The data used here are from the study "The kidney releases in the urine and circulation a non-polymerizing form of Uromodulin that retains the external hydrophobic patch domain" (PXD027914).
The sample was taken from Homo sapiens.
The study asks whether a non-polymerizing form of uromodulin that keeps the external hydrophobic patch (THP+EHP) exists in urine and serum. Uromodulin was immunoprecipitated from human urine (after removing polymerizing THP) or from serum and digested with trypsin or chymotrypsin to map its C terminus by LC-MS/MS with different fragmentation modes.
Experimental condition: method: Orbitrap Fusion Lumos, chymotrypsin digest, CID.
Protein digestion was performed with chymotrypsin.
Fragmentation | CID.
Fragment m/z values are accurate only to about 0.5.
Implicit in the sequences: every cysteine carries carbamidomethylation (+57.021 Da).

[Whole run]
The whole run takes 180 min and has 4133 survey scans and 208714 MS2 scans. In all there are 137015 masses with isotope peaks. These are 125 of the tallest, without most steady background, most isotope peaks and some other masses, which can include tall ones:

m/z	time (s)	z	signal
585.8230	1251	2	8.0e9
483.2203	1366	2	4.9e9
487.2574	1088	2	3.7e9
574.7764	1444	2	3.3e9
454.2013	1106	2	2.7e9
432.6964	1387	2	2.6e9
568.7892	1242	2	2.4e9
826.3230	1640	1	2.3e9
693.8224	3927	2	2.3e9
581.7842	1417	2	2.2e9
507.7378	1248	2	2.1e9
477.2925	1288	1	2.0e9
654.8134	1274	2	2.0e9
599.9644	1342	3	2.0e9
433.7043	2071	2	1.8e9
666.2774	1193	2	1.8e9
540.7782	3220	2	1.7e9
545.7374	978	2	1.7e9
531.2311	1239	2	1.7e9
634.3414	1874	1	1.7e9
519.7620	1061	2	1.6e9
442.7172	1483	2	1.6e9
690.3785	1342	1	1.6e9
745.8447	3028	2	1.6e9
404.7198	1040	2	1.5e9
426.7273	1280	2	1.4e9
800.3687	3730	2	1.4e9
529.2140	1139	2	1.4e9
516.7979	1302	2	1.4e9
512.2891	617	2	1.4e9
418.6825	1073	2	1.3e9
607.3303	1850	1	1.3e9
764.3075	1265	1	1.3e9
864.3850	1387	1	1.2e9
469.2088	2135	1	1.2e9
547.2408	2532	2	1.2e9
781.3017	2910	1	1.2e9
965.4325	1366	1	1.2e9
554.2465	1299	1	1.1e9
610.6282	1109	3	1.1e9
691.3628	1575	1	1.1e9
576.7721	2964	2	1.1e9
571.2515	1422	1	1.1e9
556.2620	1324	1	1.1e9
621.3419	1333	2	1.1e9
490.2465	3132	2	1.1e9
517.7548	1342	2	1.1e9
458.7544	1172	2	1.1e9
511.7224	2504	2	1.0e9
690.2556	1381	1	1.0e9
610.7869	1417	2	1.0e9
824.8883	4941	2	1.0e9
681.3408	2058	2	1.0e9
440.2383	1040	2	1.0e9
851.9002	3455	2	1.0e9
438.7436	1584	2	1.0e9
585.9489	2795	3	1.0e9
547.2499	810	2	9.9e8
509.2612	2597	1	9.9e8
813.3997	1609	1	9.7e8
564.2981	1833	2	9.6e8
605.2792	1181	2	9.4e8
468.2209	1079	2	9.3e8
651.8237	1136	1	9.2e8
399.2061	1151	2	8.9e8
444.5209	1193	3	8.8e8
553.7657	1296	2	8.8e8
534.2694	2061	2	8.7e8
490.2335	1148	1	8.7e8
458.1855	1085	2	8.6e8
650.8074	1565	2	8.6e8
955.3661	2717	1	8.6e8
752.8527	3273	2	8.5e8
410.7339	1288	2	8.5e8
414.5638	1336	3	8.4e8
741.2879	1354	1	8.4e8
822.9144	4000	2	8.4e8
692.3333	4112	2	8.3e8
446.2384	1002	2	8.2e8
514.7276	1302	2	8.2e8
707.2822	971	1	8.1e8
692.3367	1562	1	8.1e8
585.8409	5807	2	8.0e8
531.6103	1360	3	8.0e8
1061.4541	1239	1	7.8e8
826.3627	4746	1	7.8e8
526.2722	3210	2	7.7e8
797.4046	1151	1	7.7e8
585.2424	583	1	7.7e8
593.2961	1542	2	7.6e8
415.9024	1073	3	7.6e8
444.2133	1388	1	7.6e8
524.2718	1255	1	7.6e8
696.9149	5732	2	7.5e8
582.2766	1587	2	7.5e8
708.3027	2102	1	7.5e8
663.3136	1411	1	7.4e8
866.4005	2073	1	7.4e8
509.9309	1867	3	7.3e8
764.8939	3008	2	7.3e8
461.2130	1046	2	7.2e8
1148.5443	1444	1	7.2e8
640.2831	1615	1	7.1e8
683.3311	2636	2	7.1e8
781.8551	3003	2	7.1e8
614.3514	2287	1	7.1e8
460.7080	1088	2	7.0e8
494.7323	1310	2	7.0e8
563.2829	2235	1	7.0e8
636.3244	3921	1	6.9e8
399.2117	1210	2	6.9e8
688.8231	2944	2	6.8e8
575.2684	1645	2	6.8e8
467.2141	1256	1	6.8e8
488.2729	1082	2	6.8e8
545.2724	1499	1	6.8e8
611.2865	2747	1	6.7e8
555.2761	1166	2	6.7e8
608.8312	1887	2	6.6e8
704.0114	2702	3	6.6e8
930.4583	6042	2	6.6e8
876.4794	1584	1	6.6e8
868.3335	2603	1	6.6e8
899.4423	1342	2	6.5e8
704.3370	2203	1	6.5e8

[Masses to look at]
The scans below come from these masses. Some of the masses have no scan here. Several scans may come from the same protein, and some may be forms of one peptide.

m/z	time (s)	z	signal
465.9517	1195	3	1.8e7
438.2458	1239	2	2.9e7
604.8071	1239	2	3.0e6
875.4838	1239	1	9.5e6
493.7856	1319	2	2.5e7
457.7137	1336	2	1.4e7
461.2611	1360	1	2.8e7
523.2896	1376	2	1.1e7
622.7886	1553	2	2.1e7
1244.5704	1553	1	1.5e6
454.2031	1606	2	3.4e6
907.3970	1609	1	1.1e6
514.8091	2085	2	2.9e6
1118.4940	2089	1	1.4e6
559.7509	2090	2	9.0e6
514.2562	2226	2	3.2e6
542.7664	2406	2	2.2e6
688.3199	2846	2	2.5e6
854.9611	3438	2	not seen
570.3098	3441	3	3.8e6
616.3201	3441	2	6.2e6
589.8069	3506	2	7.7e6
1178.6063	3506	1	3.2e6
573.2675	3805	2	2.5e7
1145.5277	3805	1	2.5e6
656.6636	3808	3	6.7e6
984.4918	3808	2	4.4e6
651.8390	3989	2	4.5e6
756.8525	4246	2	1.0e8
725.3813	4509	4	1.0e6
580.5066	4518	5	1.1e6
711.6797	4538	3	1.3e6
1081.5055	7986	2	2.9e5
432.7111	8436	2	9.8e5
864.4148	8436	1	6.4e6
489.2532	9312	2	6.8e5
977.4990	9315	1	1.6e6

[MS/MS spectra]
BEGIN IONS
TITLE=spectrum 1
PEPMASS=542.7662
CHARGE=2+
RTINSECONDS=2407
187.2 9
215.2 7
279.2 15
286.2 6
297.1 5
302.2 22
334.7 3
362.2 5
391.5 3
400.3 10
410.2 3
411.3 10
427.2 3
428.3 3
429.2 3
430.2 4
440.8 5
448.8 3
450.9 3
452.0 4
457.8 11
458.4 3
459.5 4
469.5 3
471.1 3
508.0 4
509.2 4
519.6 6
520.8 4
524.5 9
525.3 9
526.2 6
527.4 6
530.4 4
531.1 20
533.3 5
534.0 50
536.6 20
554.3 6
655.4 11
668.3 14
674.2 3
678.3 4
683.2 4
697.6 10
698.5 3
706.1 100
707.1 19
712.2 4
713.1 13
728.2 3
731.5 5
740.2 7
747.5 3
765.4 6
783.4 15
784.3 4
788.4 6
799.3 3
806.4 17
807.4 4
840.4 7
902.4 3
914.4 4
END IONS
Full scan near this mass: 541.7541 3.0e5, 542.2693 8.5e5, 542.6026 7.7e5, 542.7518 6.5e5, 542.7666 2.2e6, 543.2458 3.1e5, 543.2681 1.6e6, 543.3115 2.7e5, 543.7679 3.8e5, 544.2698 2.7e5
Peptide candidates:
  GLDMHTKPW: high
From: Betaine--homocysteine S-methyltransferase 1 (BHMT, Q93088) (or a close relative)
Fragment annotation:
prec-H2O(2+) 534.0
y2 302.2
b7 783.4
y5 668.3
y7(2+) 457.8
b6 655.4
y6(2+) 400.3
b5 554.3
b7-H2O 765.4
b3 286.2
y3 430.2
b7 M+1 784.3
y7 914.4
y5(2+) 334.7
y6 799.3

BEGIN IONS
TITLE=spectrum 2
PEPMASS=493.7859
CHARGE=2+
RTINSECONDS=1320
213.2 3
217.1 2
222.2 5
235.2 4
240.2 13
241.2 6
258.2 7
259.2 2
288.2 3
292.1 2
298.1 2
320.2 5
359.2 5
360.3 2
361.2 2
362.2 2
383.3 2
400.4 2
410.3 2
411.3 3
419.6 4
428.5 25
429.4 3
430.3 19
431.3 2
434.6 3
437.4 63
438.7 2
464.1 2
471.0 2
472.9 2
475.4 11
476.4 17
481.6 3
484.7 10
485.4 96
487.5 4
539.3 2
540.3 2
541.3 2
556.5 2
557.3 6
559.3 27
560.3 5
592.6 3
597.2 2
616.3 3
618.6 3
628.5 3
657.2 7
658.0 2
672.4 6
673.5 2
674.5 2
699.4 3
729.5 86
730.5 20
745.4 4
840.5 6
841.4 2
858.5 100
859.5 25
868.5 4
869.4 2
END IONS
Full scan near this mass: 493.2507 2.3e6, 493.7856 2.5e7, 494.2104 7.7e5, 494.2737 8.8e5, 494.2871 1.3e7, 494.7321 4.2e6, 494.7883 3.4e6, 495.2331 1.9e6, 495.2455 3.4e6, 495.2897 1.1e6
Peptide candidates:
  KEGLEAARL: high
From: Betaine--homocysteine S-methyltransferase 1 (BHMT, Q93088)
Fragment annotation:
y8 858.5
y7 729.5
y5 559.3
y8 M+1 859.5
y7 M+1 730.5
y4 430.3
b2-H2O 240.2
prec-H2O(2+) 484.7
b2 258.2
b5 557.3
y6 672.4
y8-H2O 840.5
y3 359.2
y5 M+1 560.3
b4-NH3 411.3
b6 628.5
b7 699.4
y2 288.2
b4-H2O 410.3
y4 M+1 431.3
y5-H2O 541.3
y6 M+1 673.5
b5-NH3 540.3
y3 M+1 360.3

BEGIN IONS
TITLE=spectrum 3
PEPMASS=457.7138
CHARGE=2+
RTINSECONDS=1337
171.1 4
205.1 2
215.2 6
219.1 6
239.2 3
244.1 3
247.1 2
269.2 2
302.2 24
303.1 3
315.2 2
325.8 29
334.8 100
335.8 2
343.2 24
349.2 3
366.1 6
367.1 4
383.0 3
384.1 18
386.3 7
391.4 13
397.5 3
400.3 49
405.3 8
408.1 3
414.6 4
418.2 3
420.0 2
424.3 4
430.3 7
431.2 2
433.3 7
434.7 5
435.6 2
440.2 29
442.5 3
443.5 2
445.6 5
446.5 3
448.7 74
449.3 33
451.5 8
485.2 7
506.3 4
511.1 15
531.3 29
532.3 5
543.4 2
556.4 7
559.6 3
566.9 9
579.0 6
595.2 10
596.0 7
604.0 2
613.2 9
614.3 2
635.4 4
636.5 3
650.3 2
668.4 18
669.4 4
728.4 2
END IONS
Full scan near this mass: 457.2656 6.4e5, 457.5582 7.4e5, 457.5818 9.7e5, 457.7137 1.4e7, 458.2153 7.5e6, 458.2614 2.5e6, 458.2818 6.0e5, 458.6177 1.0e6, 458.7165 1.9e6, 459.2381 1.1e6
Compared with scan 1, the neutral mass is about 170.10 Da lighter. The peaks in common include that scan's y2, y3, y5, y5(2+) and y6(2+). Shifted by that mass: that scan's b5 to 384.1 (b3 here), b6 to 485.2 (b4 here), b7 to 613.2 (b5 here).
Peptide candidates:
  DMHTKPW: high
From: Betaine--homocysteine S-methyltransferase 1 (BHMT, Q93088) (or a close relative)
Fragment annotation:
y5(2+) 334.8
prec-H2O(2+) 448.7
y6(2+) 400.3
y5-H2O(2+) 325.8
y4 531.3
y2 302.2
b3 384.1
y5 668.4
y6-H2O(2+) 391.4
b5-H2O 595.2
b5 613.2
b4 485.2
y3 430.3
b3-H2O 366.1
a2 219.1
y4 M+1 532.3
y5 M+1 669.4
y1 205.1
y5-H2O 650.3
y3 M+1 431.2
b5 M+1 614.3
b2 247.1

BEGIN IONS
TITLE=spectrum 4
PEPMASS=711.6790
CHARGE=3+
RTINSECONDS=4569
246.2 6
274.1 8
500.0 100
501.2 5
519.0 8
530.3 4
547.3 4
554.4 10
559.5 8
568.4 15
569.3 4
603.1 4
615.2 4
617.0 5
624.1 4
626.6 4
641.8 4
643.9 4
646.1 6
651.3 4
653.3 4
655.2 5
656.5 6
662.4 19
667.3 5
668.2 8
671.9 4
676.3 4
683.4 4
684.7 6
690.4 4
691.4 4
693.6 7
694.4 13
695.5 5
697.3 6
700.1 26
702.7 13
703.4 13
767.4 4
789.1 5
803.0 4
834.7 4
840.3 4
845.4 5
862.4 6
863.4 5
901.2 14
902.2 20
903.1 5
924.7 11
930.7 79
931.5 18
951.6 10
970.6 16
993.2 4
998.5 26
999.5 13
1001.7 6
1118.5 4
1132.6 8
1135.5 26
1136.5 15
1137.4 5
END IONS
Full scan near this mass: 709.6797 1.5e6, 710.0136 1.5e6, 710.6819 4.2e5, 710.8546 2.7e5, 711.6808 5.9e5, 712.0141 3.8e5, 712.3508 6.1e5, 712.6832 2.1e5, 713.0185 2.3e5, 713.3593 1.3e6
Peptide candidates:
  CIGPEGDLHGVPPGECAVRL: high
From: Betaine--homocysteine S-methyltransferase 1 (BHMT, Q93088)
Fragment annotation:
y9(2+) 500.0
y18(2+) 930.7
b11 1135.5
y9 998.5
y17(2+) 902.2
b11(2+) 568.4
b11 M+1 1136.5
y13(2+) 702.7
y9 M+1 999.5
b2 274.1
b19(3+) 668.2
a2 246.2
b19(2+) 1001.7
b12(2+) 617.0
y15(2+) 789.1

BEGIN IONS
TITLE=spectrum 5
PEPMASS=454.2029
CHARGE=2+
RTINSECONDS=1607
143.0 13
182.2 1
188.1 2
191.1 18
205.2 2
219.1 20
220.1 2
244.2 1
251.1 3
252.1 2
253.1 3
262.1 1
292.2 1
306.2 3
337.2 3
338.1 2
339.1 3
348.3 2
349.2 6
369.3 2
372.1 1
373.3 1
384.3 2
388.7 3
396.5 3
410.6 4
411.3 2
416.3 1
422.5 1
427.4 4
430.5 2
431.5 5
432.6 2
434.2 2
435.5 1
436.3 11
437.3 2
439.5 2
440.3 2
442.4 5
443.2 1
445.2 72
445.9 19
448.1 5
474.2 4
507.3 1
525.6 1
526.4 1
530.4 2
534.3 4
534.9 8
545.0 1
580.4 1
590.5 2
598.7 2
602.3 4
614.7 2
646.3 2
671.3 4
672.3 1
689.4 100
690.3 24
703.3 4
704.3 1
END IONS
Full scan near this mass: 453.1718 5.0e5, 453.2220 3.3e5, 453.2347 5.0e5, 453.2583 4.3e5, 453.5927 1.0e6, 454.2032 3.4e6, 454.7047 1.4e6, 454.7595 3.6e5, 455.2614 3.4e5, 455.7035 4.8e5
Peptide candidates:
  SMSKPDGW: high
From: Betaine--homocysteine S-methyltransferase 1 (BHMT, Q93088)
Fragment annotation:
y6 689.4
prec-H2O(2+) 445.2
y6 M+1 690.3
b2 219.1
a2 191.1
y6-H2O 671.3
y4 474.2
b7 703.3
y5 602.3
b3 306.2
b7 M+1 704.3

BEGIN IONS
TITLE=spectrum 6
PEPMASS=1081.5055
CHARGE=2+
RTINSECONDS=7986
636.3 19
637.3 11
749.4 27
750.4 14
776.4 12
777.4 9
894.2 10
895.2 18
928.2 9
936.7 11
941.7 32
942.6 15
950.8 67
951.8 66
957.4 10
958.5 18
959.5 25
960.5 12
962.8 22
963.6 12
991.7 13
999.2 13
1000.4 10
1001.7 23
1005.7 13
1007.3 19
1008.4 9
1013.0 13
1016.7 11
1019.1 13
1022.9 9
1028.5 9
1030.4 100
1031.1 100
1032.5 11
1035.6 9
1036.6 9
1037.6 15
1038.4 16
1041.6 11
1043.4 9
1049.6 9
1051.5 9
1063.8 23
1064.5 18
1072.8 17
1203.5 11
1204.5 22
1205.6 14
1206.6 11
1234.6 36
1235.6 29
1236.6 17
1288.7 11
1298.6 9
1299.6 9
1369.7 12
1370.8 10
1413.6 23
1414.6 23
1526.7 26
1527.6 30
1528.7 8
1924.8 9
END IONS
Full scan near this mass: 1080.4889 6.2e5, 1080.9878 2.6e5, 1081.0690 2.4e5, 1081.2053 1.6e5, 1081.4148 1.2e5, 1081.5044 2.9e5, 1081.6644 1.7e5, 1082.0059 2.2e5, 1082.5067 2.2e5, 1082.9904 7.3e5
Peptide candidates:
  HTPDCNKQGFIDLPEFPF: high
From: Betaine--homocysteine S-methyltransferase 1 (BHMT, Q93088)
Fragment annotation:
b16(2+) 950.8
b13 M+1 1527.6
y6 749.4
b13 1526.7
b12 1413.6
b12 M+1 1414.6
y5 636.3
b9 1038.4
y6 M+1 750.4
y17(2+) 1013.0
y13(2+) 776.4
b11 1298.6
b11 M+1 1299.6

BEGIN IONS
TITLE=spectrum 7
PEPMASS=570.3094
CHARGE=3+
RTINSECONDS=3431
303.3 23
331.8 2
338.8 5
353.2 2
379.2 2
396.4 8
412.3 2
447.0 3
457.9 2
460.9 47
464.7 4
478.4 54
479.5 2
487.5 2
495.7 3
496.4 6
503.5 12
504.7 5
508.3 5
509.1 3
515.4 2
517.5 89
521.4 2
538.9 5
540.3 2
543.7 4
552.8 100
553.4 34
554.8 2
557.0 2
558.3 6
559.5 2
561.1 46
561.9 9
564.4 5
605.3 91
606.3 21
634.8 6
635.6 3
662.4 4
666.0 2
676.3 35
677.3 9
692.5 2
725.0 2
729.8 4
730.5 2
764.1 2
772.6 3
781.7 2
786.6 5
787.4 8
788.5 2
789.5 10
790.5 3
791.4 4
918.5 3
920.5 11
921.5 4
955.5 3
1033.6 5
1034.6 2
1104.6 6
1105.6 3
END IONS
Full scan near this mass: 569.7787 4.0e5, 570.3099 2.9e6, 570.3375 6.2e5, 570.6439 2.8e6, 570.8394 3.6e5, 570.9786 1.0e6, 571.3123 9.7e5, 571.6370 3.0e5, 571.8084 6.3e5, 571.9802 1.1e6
Peptide candidates:
  HIRAIAEELAPERGF: high
From: Betaine--homocysteine S-methyltransferase 1 (BHMT, Q93088) (or a close relative)
Fragment annotation:
b10(2+) 552.8
y5 605.3
b9(2+) 517.5
b4 478.4
b8(2+) 460.9
y6 676.3
y5(2+) 303.3
y5 M+1 606.3
b8 920.5
y7 789.5
y6 M+1 677.3
b7(2+) 396.4
b10 1104.6
y6(2+) 338.8
y4 508.3
y14(2+) 786.6
b9 1033.6
b8 M+1 921.5
y13(2+) 729.8
b7 791.4
b6 662.4
b10 M+1 1105.6
y7 M+1 790.5
b14(2+) 772.6
y8 918.5
b9 M+1 1034.6
b4 M+1 479.5

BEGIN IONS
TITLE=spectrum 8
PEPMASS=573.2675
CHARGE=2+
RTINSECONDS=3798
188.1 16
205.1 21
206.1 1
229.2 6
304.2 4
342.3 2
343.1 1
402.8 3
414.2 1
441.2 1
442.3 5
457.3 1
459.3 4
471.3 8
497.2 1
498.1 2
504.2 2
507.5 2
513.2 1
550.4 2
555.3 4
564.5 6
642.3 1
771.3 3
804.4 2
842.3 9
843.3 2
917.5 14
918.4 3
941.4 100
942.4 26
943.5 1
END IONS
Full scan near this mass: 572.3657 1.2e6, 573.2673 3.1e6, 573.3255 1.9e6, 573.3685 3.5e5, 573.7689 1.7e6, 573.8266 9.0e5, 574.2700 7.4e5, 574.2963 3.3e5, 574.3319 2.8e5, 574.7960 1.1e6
Peptide candidates:
  FEHVEEAVW: high
From: Betaine--homocysteine S-methyltransferase 1 (BHMT, Q93088) (or a close relative)
Fragment annotation:
b8 941.4
b8 M+1 942.4
y1 205.1
y1-NH3 188.1
b7 842.3
b8(2+) 471.3
prec-H2O(2+) 564.5
y2 304.2
b6 771.3
b7 M+1 843.3
b5 642.3
b3 414.2
b4 513.2

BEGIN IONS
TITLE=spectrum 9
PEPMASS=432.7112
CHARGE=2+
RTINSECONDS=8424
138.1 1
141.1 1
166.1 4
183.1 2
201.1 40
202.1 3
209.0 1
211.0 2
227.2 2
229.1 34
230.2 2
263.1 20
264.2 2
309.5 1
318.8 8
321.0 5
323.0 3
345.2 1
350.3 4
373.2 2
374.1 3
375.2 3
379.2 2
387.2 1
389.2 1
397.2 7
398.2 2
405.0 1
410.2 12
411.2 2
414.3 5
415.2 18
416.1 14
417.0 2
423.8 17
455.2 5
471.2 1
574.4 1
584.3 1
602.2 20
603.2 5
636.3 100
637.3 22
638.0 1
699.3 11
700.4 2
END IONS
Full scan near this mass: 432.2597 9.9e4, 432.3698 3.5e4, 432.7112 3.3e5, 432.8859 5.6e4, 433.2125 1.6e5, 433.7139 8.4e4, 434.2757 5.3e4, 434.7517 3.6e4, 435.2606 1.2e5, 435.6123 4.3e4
Peptide candidates:
  DLPEFPF: high
From: Betaine--homocysteine S-methyltransferase 1 (BHMT, Q93088)
Fragment annotation:
y5 636.3
a2 201.1
b2 229.1
y5 M+1 637.3
y2 263.1
b5 602.2
prec-H2O(2+) 423.8
y3 410.2
b6 699.3
b4 455.2
b5 M+1 603.2
y1 166.1
b6 M+1 700.4
y3 M+1 411.2

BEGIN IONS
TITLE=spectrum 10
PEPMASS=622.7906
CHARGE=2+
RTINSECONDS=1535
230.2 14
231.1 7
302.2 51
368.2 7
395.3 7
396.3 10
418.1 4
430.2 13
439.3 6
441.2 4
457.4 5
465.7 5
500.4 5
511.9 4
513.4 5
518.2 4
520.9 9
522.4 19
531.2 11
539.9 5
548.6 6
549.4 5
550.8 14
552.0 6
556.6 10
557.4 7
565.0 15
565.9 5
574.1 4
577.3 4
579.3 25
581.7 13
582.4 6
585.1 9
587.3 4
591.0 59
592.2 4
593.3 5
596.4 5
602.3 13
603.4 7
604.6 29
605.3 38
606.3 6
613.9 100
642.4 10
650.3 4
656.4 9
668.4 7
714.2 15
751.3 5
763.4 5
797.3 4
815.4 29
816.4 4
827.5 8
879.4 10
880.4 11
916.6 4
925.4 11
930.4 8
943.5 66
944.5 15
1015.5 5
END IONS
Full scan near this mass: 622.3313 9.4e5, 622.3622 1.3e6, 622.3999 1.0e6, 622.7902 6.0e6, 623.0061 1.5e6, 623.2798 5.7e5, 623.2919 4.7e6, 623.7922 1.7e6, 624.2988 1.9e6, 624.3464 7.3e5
Against scan 1, the neutral mass is about 160.05 Da heavier. Recurring here: that scan's y2 and y5. Moved by the same mass: scan 1's b5 to 714.2 (b7 here), b7 to 943.5 (b9 here).
Peptide candidates:
  GSGLDM[Oxidation]HTKPW: high
From: Betaine--homocysteine S-methyltransferase 1 (BHMT, Q93088) (or a close relative)
Fragment annotation:
prec-H2O(2+) 613.9
b9 943.5
y2 302.2
y6 815.4
y8(2+) 522.4
b7 714.2
b9 M+1 944.5
y9(2+) 550.8
y3 or b5 430.2
y4 531.2
b9-H2O 925.4
b10(2+) 520.9
y7 930.4
y5 668.4
y6 M+1 816.4
y5-H2O 650.3
b6 577.3

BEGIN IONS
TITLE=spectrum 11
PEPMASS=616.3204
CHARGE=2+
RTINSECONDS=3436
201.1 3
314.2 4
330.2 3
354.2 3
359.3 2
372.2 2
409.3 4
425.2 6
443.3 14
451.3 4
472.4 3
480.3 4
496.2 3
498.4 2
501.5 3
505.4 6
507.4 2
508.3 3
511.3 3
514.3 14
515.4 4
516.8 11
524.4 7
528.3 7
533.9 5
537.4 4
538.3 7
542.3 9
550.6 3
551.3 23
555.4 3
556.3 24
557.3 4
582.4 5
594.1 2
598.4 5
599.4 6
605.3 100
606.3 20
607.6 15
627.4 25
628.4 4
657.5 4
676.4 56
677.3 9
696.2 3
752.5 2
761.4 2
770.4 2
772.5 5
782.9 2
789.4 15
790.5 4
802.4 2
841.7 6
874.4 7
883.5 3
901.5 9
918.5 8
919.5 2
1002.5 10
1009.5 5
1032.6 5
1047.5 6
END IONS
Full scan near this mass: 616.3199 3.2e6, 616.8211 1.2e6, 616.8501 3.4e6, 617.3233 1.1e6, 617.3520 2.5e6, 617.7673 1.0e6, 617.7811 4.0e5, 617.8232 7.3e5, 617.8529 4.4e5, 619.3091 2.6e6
Relative to scan 7, this peptide measures about 477.28 Da lighter. The two peak together, so the shorter may have broken off the longer in the ion source. The peaks in common include that scan's y4, y5, y6, y7 and y8. Moved by the same mass: that scan's b7 to 314.2 (b3 here), b8 to 443.3 (b4 here), b9 to 556.3 (b5 here), b10 to 627.4 (b6 here).
Peptide candidates:
  IAEELAPERGF: high
From: Betaine--homocysteine S-methyltransferase 1 (BHMT, Q93088) (or a close relative)
Fragment annotation:
y5 605.3
y6 676.4
b6 627.4
b5 556.3
y5 M+1 606.3
y7 789.4
b4 443.3
y8-NH3 901.5
y6 M+1 677.3
y8 918.5
b5-H2O 538.3
a5 528.3
b4-H2O 425.2
y9 1047.5
a6 599.4
y7-NH3 772.5
b9 1009.5
b6 M+1 628.4
b3 314.2
y7 M+1 790.5
b5 M+1 557.3
y4 508.3
y8 M+1 919.5

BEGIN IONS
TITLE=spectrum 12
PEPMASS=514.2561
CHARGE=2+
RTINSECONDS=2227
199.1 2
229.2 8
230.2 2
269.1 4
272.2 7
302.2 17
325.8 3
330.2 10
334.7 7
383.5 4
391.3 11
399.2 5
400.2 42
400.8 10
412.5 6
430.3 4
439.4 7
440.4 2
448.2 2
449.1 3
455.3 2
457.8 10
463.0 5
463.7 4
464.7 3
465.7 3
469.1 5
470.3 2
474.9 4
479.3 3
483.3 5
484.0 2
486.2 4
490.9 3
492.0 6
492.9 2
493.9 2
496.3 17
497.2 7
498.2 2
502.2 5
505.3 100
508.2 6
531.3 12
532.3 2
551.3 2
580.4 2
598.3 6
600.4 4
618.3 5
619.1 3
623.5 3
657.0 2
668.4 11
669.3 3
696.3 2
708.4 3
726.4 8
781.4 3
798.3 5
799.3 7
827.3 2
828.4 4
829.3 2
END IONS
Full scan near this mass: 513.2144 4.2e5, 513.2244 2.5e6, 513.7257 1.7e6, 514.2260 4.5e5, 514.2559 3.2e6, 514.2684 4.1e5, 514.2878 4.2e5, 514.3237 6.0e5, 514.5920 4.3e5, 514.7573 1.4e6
Relative to scan 1, this peptide measures about 57.02 Da lighter. Shared peaks include that scan's y2, y3, y5, y6, y6(2+) and y7(2+). Shifted by that mass: scan 1's b3 to 229.2 (b2 here), b5 to 497.2 (b4 here), b6 to 598.3 (b5 here), b7 to 726.4 (b6 here).
Peptide candidates:
  LDMHTKPW: high
From: Betaine--homocysteine S-methyltransferase 1 (BHMT, Q93088) (or a close relative)
Fragment annotation:
prec-H2O(2+) 505.3
y6(2+) 400.2
y2 302.2
y4 531.3
y5 668.4
y6-H2O(2+) 391.3
y7(2+) 457.8
b6 726.4
b2 229.2
b4 497.2
y6 799.3
b5 598.3
y3 430.3
b6-H2O 708.4
b4-H2O 479.3
y5 M+1 669.3
y6-H2O 781.4
b4 M+1 498.2
y4 M+1 532.3

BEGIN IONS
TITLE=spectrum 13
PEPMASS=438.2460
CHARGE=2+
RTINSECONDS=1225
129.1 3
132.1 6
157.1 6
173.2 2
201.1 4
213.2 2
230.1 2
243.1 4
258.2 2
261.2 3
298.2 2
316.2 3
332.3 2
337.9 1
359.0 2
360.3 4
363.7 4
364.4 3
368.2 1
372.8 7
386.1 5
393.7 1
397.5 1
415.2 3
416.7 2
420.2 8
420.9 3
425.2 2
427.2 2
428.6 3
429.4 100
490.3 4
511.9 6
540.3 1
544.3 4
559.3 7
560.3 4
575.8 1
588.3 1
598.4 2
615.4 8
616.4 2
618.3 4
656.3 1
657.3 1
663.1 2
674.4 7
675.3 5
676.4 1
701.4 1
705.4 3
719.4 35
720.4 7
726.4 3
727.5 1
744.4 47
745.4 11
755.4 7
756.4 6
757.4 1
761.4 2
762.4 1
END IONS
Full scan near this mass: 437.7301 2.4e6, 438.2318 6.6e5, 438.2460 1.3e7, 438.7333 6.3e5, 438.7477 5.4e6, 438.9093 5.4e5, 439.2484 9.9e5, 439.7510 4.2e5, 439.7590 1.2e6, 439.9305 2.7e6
Peptide candidates:
  GVTKGTAEL: high
From: Betaine--homocysteine S-methyltransferase 1 (BHMT, Q93088)
Fragment annotation:
prec-H2O(2+) 429.4
b8 744.4
y7 719.4
b8 M+1 745.4
b7 615.4
y7 M+1 720.4
y1 132.1
b2 157.1
y6 618.3
y5 490.3
b6 544.3
y2-H2O 243.1
a2 129.1
b8-H2O 726.4
y2 261.2
y3 332.3
b3 258.2
b7 M+1 616.4

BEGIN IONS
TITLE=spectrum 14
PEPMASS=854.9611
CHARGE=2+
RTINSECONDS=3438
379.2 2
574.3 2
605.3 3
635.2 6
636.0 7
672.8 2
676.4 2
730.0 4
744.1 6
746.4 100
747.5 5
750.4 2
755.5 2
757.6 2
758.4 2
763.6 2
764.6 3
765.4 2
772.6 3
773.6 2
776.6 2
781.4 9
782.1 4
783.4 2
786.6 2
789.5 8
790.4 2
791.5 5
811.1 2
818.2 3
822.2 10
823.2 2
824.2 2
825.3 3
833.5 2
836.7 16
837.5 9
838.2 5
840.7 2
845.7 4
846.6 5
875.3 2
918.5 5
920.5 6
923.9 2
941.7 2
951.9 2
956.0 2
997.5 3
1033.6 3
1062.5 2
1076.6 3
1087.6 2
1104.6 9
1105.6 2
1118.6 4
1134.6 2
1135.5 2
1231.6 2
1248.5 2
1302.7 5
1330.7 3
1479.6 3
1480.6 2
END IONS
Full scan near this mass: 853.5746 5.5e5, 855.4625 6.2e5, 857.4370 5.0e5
Same neutral mass as scan 7, at another charge and at about the same time. The peaks in common include that scan's b9, b10, y5, y6, y7, y8, y13(2+) and y14(2+).
Peptide candidates:
  HIRAIAEELAPERGF: high
From: Betaine--homocysteine S-methyltransferase 1 (BHMT, Q93088) (or a close relative)
Fragment annotation:
b10 1104.6
y7 789.5
b8 920.5
b7 791.5
y8 918.5
y13(2+) 730.0
y10 1118.6
y5 605.3
b12 1330.7
b9 1033.6
a10 1076.6
b10-NH3 1087.6
y14(2+) 786.6
b10 M+1 1105.6
y6 676.4
y7 M+1 790.4
b5-NH3 574.3

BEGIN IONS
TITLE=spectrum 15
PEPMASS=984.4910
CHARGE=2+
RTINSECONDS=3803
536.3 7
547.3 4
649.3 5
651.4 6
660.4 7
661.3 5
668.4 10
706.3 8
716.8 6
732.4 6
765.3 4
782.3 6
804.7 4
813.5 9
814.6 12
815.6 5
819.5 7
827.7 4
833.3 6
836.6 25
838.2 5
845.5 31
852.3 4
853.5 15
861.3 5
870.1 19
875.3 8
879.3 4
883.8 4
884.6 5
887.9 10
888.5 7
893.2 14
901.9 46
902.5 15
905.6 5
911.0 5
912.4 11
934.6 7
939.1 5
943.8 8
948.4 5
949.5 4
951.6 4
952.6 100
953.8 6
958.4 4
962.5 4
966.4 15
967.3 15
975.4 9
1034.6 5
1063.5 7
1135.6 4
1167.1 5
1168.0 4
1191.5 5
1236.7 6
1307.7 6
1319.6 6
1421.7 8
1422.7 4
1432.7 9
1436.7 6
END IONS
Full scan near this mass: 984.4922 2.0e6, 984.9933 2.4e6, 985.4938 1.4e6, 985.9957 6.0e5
Peptide candidates:
  M[Oxidation]QQKEATTEQQLKELF: high
From: Betaine--homocysteine S-methyltransferase 1 (BHMT, Q93088)
Fragment annotation:
b15(2+) or y15-H2O(2+) 901.9
b14(2+) 845.5
b14-H2O(2+) 836.6
b12 1432.7
prec-H2O(2+) 975.4
b8 934.6
y4 536.3
b9 1063.5
y7-NH3 888.5
b6 732.4
b11 1319.6
b7 833.3
y10 1236.7
y11 1307.7
y12 1436.7
b10 1191.5
y8 1034.6
y7 905.6
y5 649.3
y9 1135.6

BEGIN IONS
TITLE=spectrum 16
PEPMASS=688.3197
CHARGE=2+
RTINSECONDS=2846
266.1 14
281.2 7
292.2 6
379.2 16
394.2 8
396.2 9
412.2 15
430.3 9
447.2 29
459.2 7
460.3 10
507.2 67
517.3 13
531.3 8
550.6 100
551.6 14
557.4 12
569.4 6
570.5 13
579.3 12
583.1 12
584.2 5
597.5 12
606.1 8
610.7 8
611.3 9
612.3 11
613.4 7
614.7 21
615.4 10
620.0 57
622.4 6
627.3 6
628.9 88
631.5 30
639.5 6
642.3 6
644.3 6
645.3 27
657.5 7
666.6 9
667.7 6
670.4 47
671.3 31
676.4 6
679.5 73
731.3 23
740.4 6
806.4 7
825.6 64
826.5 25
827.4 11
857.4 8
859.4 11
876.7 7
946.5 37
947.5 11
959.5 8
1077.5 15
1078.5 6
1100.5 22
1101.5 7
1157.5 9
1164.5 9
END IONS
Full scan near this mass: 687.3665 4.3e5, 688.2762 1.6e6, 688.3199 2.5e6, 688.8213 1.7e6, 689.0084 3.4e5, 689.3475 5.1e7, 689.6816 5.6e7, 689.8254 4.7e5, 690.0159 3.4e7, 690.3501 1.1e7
Peptide candidates:
  NPSMSKPDGWGVT: high
From: Betaine--homocysteine S-methyltransferase 1 (BHMT, Q93088)
Fragment annotation:
b12(2+) 628.9
prec-H2O(2+) 679.5
y9 946.5
y12(2+) 631.5
b6 645.3
y7 731.3
b10 1100.5
b4-H2O 412.2
y10 1077.5
b5 517.3
b11(2+) 579.3
y8 859.4
y9 M+1 947.5
b11 1157.5
b4 or y8(2+) 430.3
y11 1164.5
b8 857.4
b10 M+1 1101.5
b3-H2O 281.2
b6-H2O 627.3
y10 M+1 1078.5

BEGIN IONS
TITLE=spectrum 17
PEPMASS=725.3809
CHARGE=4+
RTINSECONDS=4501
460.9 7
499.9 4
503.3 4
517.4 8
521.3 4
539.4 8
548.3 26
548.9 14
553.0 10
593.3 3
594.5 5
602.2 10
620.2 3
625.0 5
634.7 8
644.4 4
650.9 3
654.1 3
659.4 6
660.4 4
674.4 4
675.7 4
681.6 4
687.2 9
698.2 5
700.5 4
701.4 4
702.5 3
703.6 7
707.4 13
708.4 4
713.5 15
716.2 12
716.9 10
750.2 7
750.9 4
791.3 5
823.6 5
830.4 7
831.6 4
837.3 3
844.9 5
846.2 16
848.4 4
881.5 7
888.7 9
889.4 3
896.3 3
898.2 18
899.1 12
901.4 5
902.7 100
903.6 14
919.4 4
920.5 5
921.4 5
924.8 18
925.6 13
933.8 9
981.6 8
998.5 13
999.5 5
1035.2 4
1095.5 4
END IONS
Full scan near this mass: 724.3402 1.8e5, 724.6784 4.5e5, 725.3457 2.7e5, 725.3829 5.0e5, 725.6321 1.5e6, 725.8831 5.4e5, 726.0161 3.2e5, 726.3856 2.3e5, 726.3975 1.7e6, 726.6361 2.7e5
Relative to scan 7, the neutral mass is about 1189.59 Da heavier. Shared peaks include scan 7's b7, b8 and b10(2+). Shifted by that mass, divided by the ion's charge: scan 7's y5(2+) to 898.2 (y16(2+) here), y6(2+) to 933.8 (y17(2+) here).
Peptide candidates:
  HIRAIAEELAPERGFLPPASEKHGSW: fairly high
From: Betaine--homocysteine S-methyltransferase 1 (BHMT, Q93088) (or a close relative)
Fragment annotation:
b16(2+) 902.7
y10(2+) 548.3
y16(2+) 898.2
b15(2+) 846.2
y9 998.5
b10(2+) 553.0
b16(3+) 602.2
y17(2+) 933.8
y7 830.4
b8 920.5
y8 901.4
b7 791.3
y10 1095.5
b6-H2O 644.4
y7 M+1 831.6

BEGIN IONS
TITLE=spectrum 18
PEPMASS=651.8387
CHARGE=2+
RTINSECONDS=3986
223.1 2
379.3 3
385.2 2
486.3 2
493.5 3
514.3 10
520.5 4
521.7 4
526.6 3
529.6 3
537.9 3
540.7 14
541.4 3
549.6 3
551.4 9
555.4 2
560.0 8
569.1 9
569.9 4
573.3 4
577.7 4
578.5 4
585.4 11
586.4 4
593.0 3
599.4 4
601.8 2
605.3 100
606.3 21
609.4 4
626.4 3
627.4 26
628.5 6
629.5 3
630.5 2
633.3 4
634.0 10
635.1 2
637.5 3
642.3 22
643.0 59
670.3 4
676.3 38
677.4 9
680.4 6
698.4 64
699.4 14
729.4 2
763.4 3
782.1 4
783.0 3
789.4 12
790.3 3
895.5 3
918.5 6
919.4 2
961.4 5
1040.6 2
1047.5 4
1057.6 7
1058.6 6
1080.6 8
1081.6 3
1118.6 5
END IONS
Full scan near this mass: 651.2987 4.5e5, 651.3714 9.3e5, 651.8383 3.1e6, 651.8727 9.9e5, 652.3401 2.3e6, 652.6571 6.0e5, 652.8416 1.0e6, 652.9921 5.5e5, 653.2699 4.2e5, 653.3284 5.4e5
Relative to scan 11, this peptide measures about 71.04 Da heavier. Recurring here: scan 11's y5, y6, y7, y8 and y9. Moved by the same mass: scan 11's b3 to 385.2 (b4 here), b4 to 514.3 (b5 here), b5 to 627.4 (b6 here), b6 to 698.4 (b7 here), b9 to 1080.6 (b10 here).
Peptide candidates:
  AIAEELAPERGF: high
From: Betaine--homocysteine S-methyltransferase 1 (BHMT, Q93088) (or a close relative)
Fragment annotation:
y5 605.3
b7 698.4
prec-H2O(2+) 643.0
y6 676.3
b6 627.4
y5 M+1 606.3
b7 M+1 699.4
y7 789.4
b5 514.3
y6 M+1 677.4
b10 1080.6
b6 M+1 628.5
y8 918.5
b7-H2O 680.4
y10 1118.6
b6-H2O 609.4
a7 670.3
y9 1047.5
y7 M+1 790.3
y3 379.3
b10 M+1 1081.6
a5 486.3
y2 223.1
b4 385.2
y8 M+1 919.4

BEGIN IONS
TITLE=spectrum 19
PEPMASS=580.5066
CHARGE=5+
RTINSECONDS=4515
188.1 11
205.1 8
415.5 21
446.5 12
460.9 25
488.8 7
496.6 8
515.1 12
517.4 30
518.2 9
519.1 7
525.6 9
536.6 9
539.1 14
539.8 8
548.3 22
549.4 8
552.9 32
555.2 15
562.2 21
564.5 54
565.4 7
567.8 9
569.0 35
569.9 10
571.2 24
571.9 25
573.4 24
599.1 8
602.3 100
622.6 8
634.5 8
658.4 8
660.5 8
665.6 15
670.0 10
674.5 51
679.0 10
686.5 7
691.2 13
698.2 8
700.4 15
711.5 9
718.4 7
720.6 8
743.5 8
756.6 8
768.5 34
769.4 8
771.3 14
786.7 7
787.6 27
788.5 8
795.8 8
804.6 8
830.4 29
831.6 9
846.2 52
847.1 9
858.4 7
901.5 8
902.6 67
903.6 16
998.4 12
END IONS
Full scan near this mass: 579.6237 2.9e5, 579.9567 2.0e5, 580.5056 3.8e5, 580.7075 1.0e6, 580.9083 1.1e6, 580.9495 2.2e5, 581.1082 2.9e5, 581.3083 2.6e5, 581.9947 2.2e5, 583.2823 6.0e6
Same neutral mass as scan 17, in a different charge state and at about the same time. Shared peaks include scan 17's b10(2+), b15(2+), b16(2+), b16(3+), y7, y8, y9 and y10(2+).
Peptide candidates:
  HIRAIAEELAPERGFLPPASEKHGSW: high
From: Betaine--homocysteine S-methyltransferase 1 (BHMT, Q93088) (or a close relative)
Fragment annotation:
b16(3+) 602.3
b16(2+) 902.6
b15(3+) 564.5
b15(2+) 846.2
b10(2+) 552.9
b9(2+) 517.4
y7 830.4
b8(2+) 460.9
b5-H2O 573.4
y10(2+) 548.3
y9 998.4
y7 M+1 831.6
a6 or b17(3+) 634.5
y1 205.1
y6 743.5
y18(3+) 660.5
b13(3+) 496.6
y8 901.5
y16(3+) 599.1

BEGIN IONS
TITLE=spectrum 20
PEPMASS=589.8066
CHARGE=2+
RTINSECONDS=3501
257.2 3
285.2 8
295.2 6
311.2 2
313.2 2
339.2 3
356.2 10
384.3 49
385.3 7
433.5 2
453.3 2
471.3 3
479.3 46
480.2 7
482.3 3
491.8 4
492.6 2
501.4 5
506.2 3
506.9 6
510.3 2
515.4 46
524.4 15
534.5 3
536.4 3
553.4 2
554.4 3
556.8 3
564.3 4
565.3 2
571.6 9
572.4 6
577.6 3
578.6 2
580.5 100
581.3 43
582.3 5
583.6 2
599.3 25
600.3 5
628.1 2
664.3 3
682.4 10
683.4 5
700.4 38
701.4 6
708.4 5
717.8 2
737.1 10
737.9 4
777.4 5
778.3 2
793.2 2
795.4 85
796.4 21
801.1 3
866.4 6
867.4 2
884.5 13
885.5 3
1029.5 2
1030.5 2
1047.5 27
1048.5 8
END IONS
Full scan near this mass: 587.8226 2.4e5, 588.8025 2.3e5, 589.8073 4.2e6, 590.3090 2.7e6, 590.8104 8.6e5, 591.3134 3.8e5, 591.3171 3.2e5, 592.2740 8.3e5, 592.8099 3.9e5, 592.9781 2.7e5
Peptide candidates:
  VAGGVSQTPSYL: high
From: Betaine--homocysteine S-methyltransferase 1 (BHMT, Q93088)
Fragment annotation:
prec-H2O(2+) 580.5
y7 795.4
b5 384.3
y4 479.3
b8 700.4
b11 1047.5
b7 599.3
y7 M+1 796.4
b10 884.5
a5 356.2
b8-H2O 682.4
b4 285.2
b11 M+1 1048.5
y4 M+1 480.2
b5 M+1 385.3
b10-H2O 866.4
y2 295.2
b8 M+1 701.4
y7-H2O 777.4
b7 M+1 600.3
y6 708.4
b10 M+1 885.5
b6 471.3
a4 257.2
b11-H2O 1029.5

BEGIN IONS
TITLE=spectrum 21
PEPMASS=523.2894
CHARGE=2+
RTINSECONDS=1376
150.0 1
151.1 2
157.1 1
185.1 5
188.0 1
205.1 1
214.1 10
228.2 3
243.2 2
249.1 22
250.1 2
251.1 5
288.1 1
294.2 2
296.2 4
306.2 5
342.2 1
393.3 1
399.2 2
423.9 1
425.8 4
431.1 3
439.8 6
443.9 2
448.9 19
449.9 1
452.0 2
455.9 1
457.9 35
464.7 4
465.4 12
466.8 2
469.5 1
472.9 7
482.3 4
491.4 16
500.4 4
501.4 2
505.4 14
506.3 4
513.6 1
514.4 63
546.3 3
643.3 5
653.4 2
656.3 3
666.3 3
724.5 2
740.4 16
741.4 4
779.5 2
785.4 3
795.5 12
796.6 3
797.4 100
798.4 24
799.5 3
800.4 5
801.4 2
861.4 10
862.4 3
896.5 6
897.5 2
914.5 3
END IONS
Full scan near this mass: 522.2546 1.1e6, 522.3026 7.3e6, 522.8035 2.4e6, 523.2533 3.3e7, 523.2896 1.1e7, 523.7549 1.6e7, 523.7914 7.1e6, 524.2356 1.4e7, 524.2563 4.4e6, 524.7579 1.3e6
Peptide candidates:
  IASGKPVAATM: high
From: Betaine--homocysteine S-methyltransferase 1 (BHMT, Q93088)
Fragment annotation:
prec-H2O(2+) 514.4
y10-H2O(2+) 457.9
b10(2+) 448.9
b9 795.5
y9 861.4
b10 896.5
y2 251.1
b2 185.1
y9 M+1 862.4
y10-H2O 914.5
b9 M+1 796.6
b8 724.5
b10 M+1 897.5
b7 653.4
y1 150.0

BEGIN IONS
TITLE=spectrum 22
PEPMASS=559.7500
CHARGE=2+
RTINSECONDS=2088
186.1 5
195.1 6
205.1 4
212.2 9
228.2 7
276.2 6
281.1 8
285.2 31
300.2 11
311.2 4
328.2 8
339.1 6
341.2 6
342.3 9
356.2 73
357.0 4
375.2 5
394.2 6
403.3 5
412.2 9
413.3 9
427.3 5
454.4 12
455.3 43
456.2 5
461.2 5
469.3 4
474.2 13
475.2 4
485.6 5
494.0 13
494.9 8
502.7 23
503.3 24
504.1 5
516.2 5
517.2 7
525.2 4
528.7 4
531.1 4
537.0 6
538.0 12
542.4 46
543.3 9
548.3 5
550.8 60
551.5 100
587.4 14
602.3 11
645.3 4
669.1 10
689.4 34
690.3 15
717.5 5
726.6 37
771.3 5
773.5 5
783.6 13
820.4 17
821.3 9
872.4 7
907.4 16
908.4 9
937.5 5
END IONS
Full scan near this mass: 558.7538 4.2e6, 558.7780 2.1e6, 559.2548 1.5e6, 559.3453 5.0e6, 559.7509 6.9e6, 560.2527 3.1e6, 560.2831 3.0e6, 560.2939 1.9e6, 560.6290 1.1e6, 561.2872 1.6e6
Against scan 5, this peptide measures about 211.09 Da heavier. The peaks in common include scan 5's y4, y5 and y6. Shifted by that mass: that scan's b3 to 517.2 (b5 here).
Peptide candidates:
  NPSMSKPDGW: high
From: Betaine--homocysteine S-methyltransferase 1 (BHMT, Q93088)
Fragment annotation:
prec-H2O(2+) 550.8
y6 689.4
y9(2+) 502.7
y7 820.4
y8 907.4
y6 M+1 690.3
y4 474.2
y8(2+) 454.4
y5 602.3
b2 212.2
b4-H2O 412.2
y7 M+1 821.3
y8 M+1 908.4
b3-H2O 281.1
b5 517.2
b2-NH3 195.1
y1 205.1
b6 645.3
y4 M+1 475.2

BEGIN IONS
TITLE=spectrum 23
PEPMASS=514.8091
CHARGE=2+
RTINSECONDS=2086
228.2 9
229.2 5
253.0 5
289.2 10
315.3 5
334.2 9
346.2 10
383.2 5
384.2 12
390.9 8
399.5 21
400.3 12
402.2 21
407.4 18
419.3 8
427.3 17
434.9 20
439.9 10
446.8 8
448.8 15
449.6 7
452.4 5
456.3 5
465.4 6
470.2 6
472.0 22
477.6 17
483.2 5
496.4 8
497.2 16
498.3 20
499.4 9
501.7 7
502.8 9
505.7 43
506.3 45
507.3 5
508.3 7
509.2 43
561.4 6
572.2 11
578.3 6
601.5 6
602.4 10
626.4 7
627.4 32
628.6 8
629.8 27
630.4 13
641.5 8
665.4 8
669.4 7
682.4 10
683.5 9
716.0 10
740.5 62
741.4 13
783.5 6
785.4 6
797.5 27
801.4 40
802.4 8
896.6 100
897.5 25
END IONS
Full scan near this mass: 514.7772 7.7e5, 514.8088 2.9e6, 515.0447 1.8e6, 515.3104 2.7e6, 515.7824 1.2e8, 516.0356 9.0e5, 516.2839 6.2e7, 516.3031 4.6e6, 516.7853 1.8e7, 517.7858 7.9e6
Peptide candidates:
  VKAGASIIGVN: high
From: Betaine--homocysteine S-methyltransferase 1 (BHMT, Q93088)
Fragment annotation:
b10 896.6
b8 740.5
prec-H2O(2+) 505.7
y9 801.4
b7 627.4
b9 797.5
b10 M+1 897.5
y4 402.2
y5-NH3 498.3
b5 427.3
b6-NH3 497.2
b8 M+1 741.4
y4-H2O 384.2
y3 289.2
y6 602.4
b2 228.2
y5-NH3 M+1 499.4
y9 M+1 802.4
y9-H2O 783.5
y10(2+) 465.4

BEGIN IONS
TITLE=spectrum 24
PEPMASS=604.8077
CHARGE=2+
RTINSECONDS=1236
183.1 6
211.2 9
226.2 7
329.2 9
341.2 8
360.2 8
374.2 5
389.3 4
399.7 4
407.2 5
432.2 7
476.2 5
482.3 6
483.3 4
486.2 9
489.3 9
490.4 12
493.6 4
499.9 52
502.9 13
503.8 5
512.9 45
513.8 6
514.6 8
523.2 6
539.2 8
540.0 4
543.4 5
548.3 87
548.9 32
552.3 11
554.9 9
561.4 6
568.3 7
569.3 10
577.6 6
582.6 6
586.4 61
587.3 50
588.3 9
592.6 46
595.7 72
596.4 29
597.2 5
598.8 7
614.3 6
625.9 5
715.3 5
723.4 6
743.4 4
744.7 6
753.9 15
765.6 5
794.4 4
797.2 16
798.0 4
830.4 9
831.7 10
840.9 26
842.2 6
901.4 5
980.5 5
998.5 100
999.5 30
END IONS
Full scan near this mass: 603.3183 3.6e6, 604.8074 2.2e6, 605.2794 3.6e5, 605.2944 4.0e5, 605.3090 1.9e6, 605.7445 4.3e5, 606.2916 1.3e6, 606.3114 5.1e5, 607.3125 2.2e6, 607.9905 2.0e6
Relative to scan 17, this peptide measures about 1689.89 Da lighter. Recurring here: that scan's y7, y8, y9 and y10(2+).
Peptide candidates:
  LPPASEKHGSW: high
From: Betaine--homocysteine S-methyltransferase 1 (BHMT, Q93088) (or a close relative)
Fragment annotation:
y9 998.5
y10(2+) 548.3
prec-H2O(2+) 595.7
y9(2+) 499.9
y9 M+1 999.5
b10(2+) 502.9
y7 830.4
b2 211.2
y4 486.2
b7 723.4
y5 614.3
a2 183.1
y9-H2O 980.5
y8 901.4
y6 743.4

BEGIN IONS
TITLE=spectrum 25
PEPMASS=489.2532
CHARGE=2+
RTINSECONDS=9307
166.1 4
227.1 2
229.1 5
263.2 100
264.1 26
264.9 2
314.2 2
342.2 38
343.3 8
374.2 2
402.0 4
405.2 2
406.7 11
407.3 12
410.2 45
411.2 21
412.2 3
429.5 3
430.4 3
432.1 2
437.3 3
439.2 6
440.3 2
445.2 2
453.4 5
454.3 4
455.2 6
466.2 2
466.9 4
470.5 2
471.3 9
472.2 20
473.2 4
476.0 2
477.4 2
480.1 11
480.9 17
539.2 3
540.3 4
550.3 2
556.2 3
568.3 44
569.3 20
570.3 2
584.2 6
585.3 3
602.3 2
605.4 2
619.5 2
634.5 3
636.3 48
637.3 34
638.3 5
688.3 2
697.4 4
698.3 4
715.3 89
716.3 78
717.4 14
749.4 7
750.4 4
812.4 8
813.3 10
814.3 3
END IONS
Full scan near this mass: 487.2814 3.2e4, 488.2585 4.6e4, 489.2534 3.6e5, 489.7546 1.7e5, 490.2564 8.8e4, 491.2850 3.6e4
Relative to scan 9, this peptide measures about 113.08 Da heavier. Shared peaks include scan 9's y1, y2, y3 and y5. Moved by the same mass: scan 9's b2 to 342.2 (b3 here), b4 to 568.3 (b5 here), b5 to 715.3 (b6 here), b6 to 812.4 (b7 here).
Peptide candidates:
  IDLPEFPF: high
From: Betaine--homocysteine S-methyltransferase 1 (BHMT, Q93088)
Fragment annotation:
y2 263.2
b6 715.3
y5 636.3
y3 410.2
b5 568.3
b3 342.2
b5 M+1 569.3
prec-H2O(2+) 480.1
b7 812.4
y6 749.4
b4 439.2
b2 229.1
y1 166.1
y6 M+1 750.4
b6-H2O 697.4
y4 539.2
b5-H2O 550.3
a3 314.2
b4 M+1 440.3

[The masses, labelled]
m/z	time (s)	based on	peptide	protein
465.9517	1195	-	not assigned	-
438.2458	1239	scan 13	GVTKGTAEL	BHMT
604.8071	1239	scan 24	LPPASEKHGSW	BHMT (or a close relative)
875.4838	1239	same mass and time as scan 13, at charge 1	GVTKGTAEL	BHMT
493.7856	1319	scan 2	KEGLEAARL	BHMT
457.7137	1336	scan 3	DMHTKPW	BHMT (or a close relative)
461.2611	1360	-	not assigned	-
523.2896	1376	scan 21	IASGKPVAATM	BHMT
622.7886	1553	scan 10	GSGLDM[Oxidation]HTKPW	BHMT (or a close relative)
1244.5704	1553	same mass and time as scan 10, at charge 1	GSGLDM[Oxidation]HTKPW	BHMT (or a close relative)
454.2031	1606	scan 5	SMSKPDGW	BHMT
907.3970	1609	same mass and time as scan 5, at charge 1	SMSKPDGW	BHMT
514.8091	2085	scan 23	VKAGASIIGVN	BHMT
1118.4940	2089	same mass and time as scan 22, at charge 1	NPSMSKPDGW	BHMT
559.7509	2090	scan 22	NPSMSKPDGW	BHMT
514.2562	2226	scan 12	LDMHTKPW	BHMT (or a close relative)
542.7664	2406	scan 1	GLDMHTKPW	BHMT (or a close relative)
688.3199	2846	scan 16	NPSMSKPDGWGVT	BHMT
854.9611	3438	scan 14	HIRAIAEELAPERGF	BHMT (or a close relative)
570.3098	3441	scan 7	HIRAIAEELAPERGF	BHMT (or a close relative)
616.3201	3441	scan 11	IAEELAPERGF	BHMT (or a close relative)
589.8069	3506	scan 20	VAGGVSQTPSYL	BHMT
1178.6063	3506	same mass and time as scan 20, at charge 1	VAGGVSQTPSYL	BHMT
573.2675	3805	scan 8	FEHVEEAVW	BHMT (or a close relative)
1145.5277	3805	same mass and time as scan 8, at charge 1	FEHVEEAVW	BHMT (or a close relative)
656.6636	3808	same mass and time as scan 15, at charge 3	M[Oxidation]QQKEATTEQQLKELF	BHMT
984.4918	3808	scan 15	M[Oxidation]QQKEATTEQQLKELF	BHMT
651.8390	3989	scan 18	AIAEELAPERGF	BHMT (or a close relative)
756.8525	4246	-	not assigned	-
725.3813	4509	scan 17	HIRAIAEELAPERGFLPPASEKHGSW	BHMT (or a close relative)
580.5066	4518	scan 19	HIRAIAEELAPERGFLPPASEKHGSW	BHMT (or a close relative)
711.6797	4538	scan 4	CIGPEGDLHGVPPGECAVRL	BHMT
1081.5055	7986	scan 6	HTPDCNKQGFIDLPEFPF	BHMT
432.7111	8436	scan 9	DLPEFPF	BHMT
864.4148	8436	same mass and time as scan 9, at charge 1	DLPEFPF	BHMT
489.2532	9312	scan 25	IDLPEFPF	BHMT
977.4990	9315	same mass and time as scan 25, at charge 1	IDLPEFPF	BHMT

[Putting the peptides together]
- Scans 1, 2, 3, 4, 5, 6, 7, 8, 9, 10, 11, 12, 13, 14, 15, 16, 17, 18, 19, 20, 21, 22, 23, 24 and 25: 23 peptides of Betaine--homocysteine S-methyltransferase 1 (BHMT, Q93088). These scans cover residues 118-129, 161-169, 175-216, 232-240, 252-269, 306-342 and 364-398 of its 406 residues. 10 of the peptides could also come from a close relative.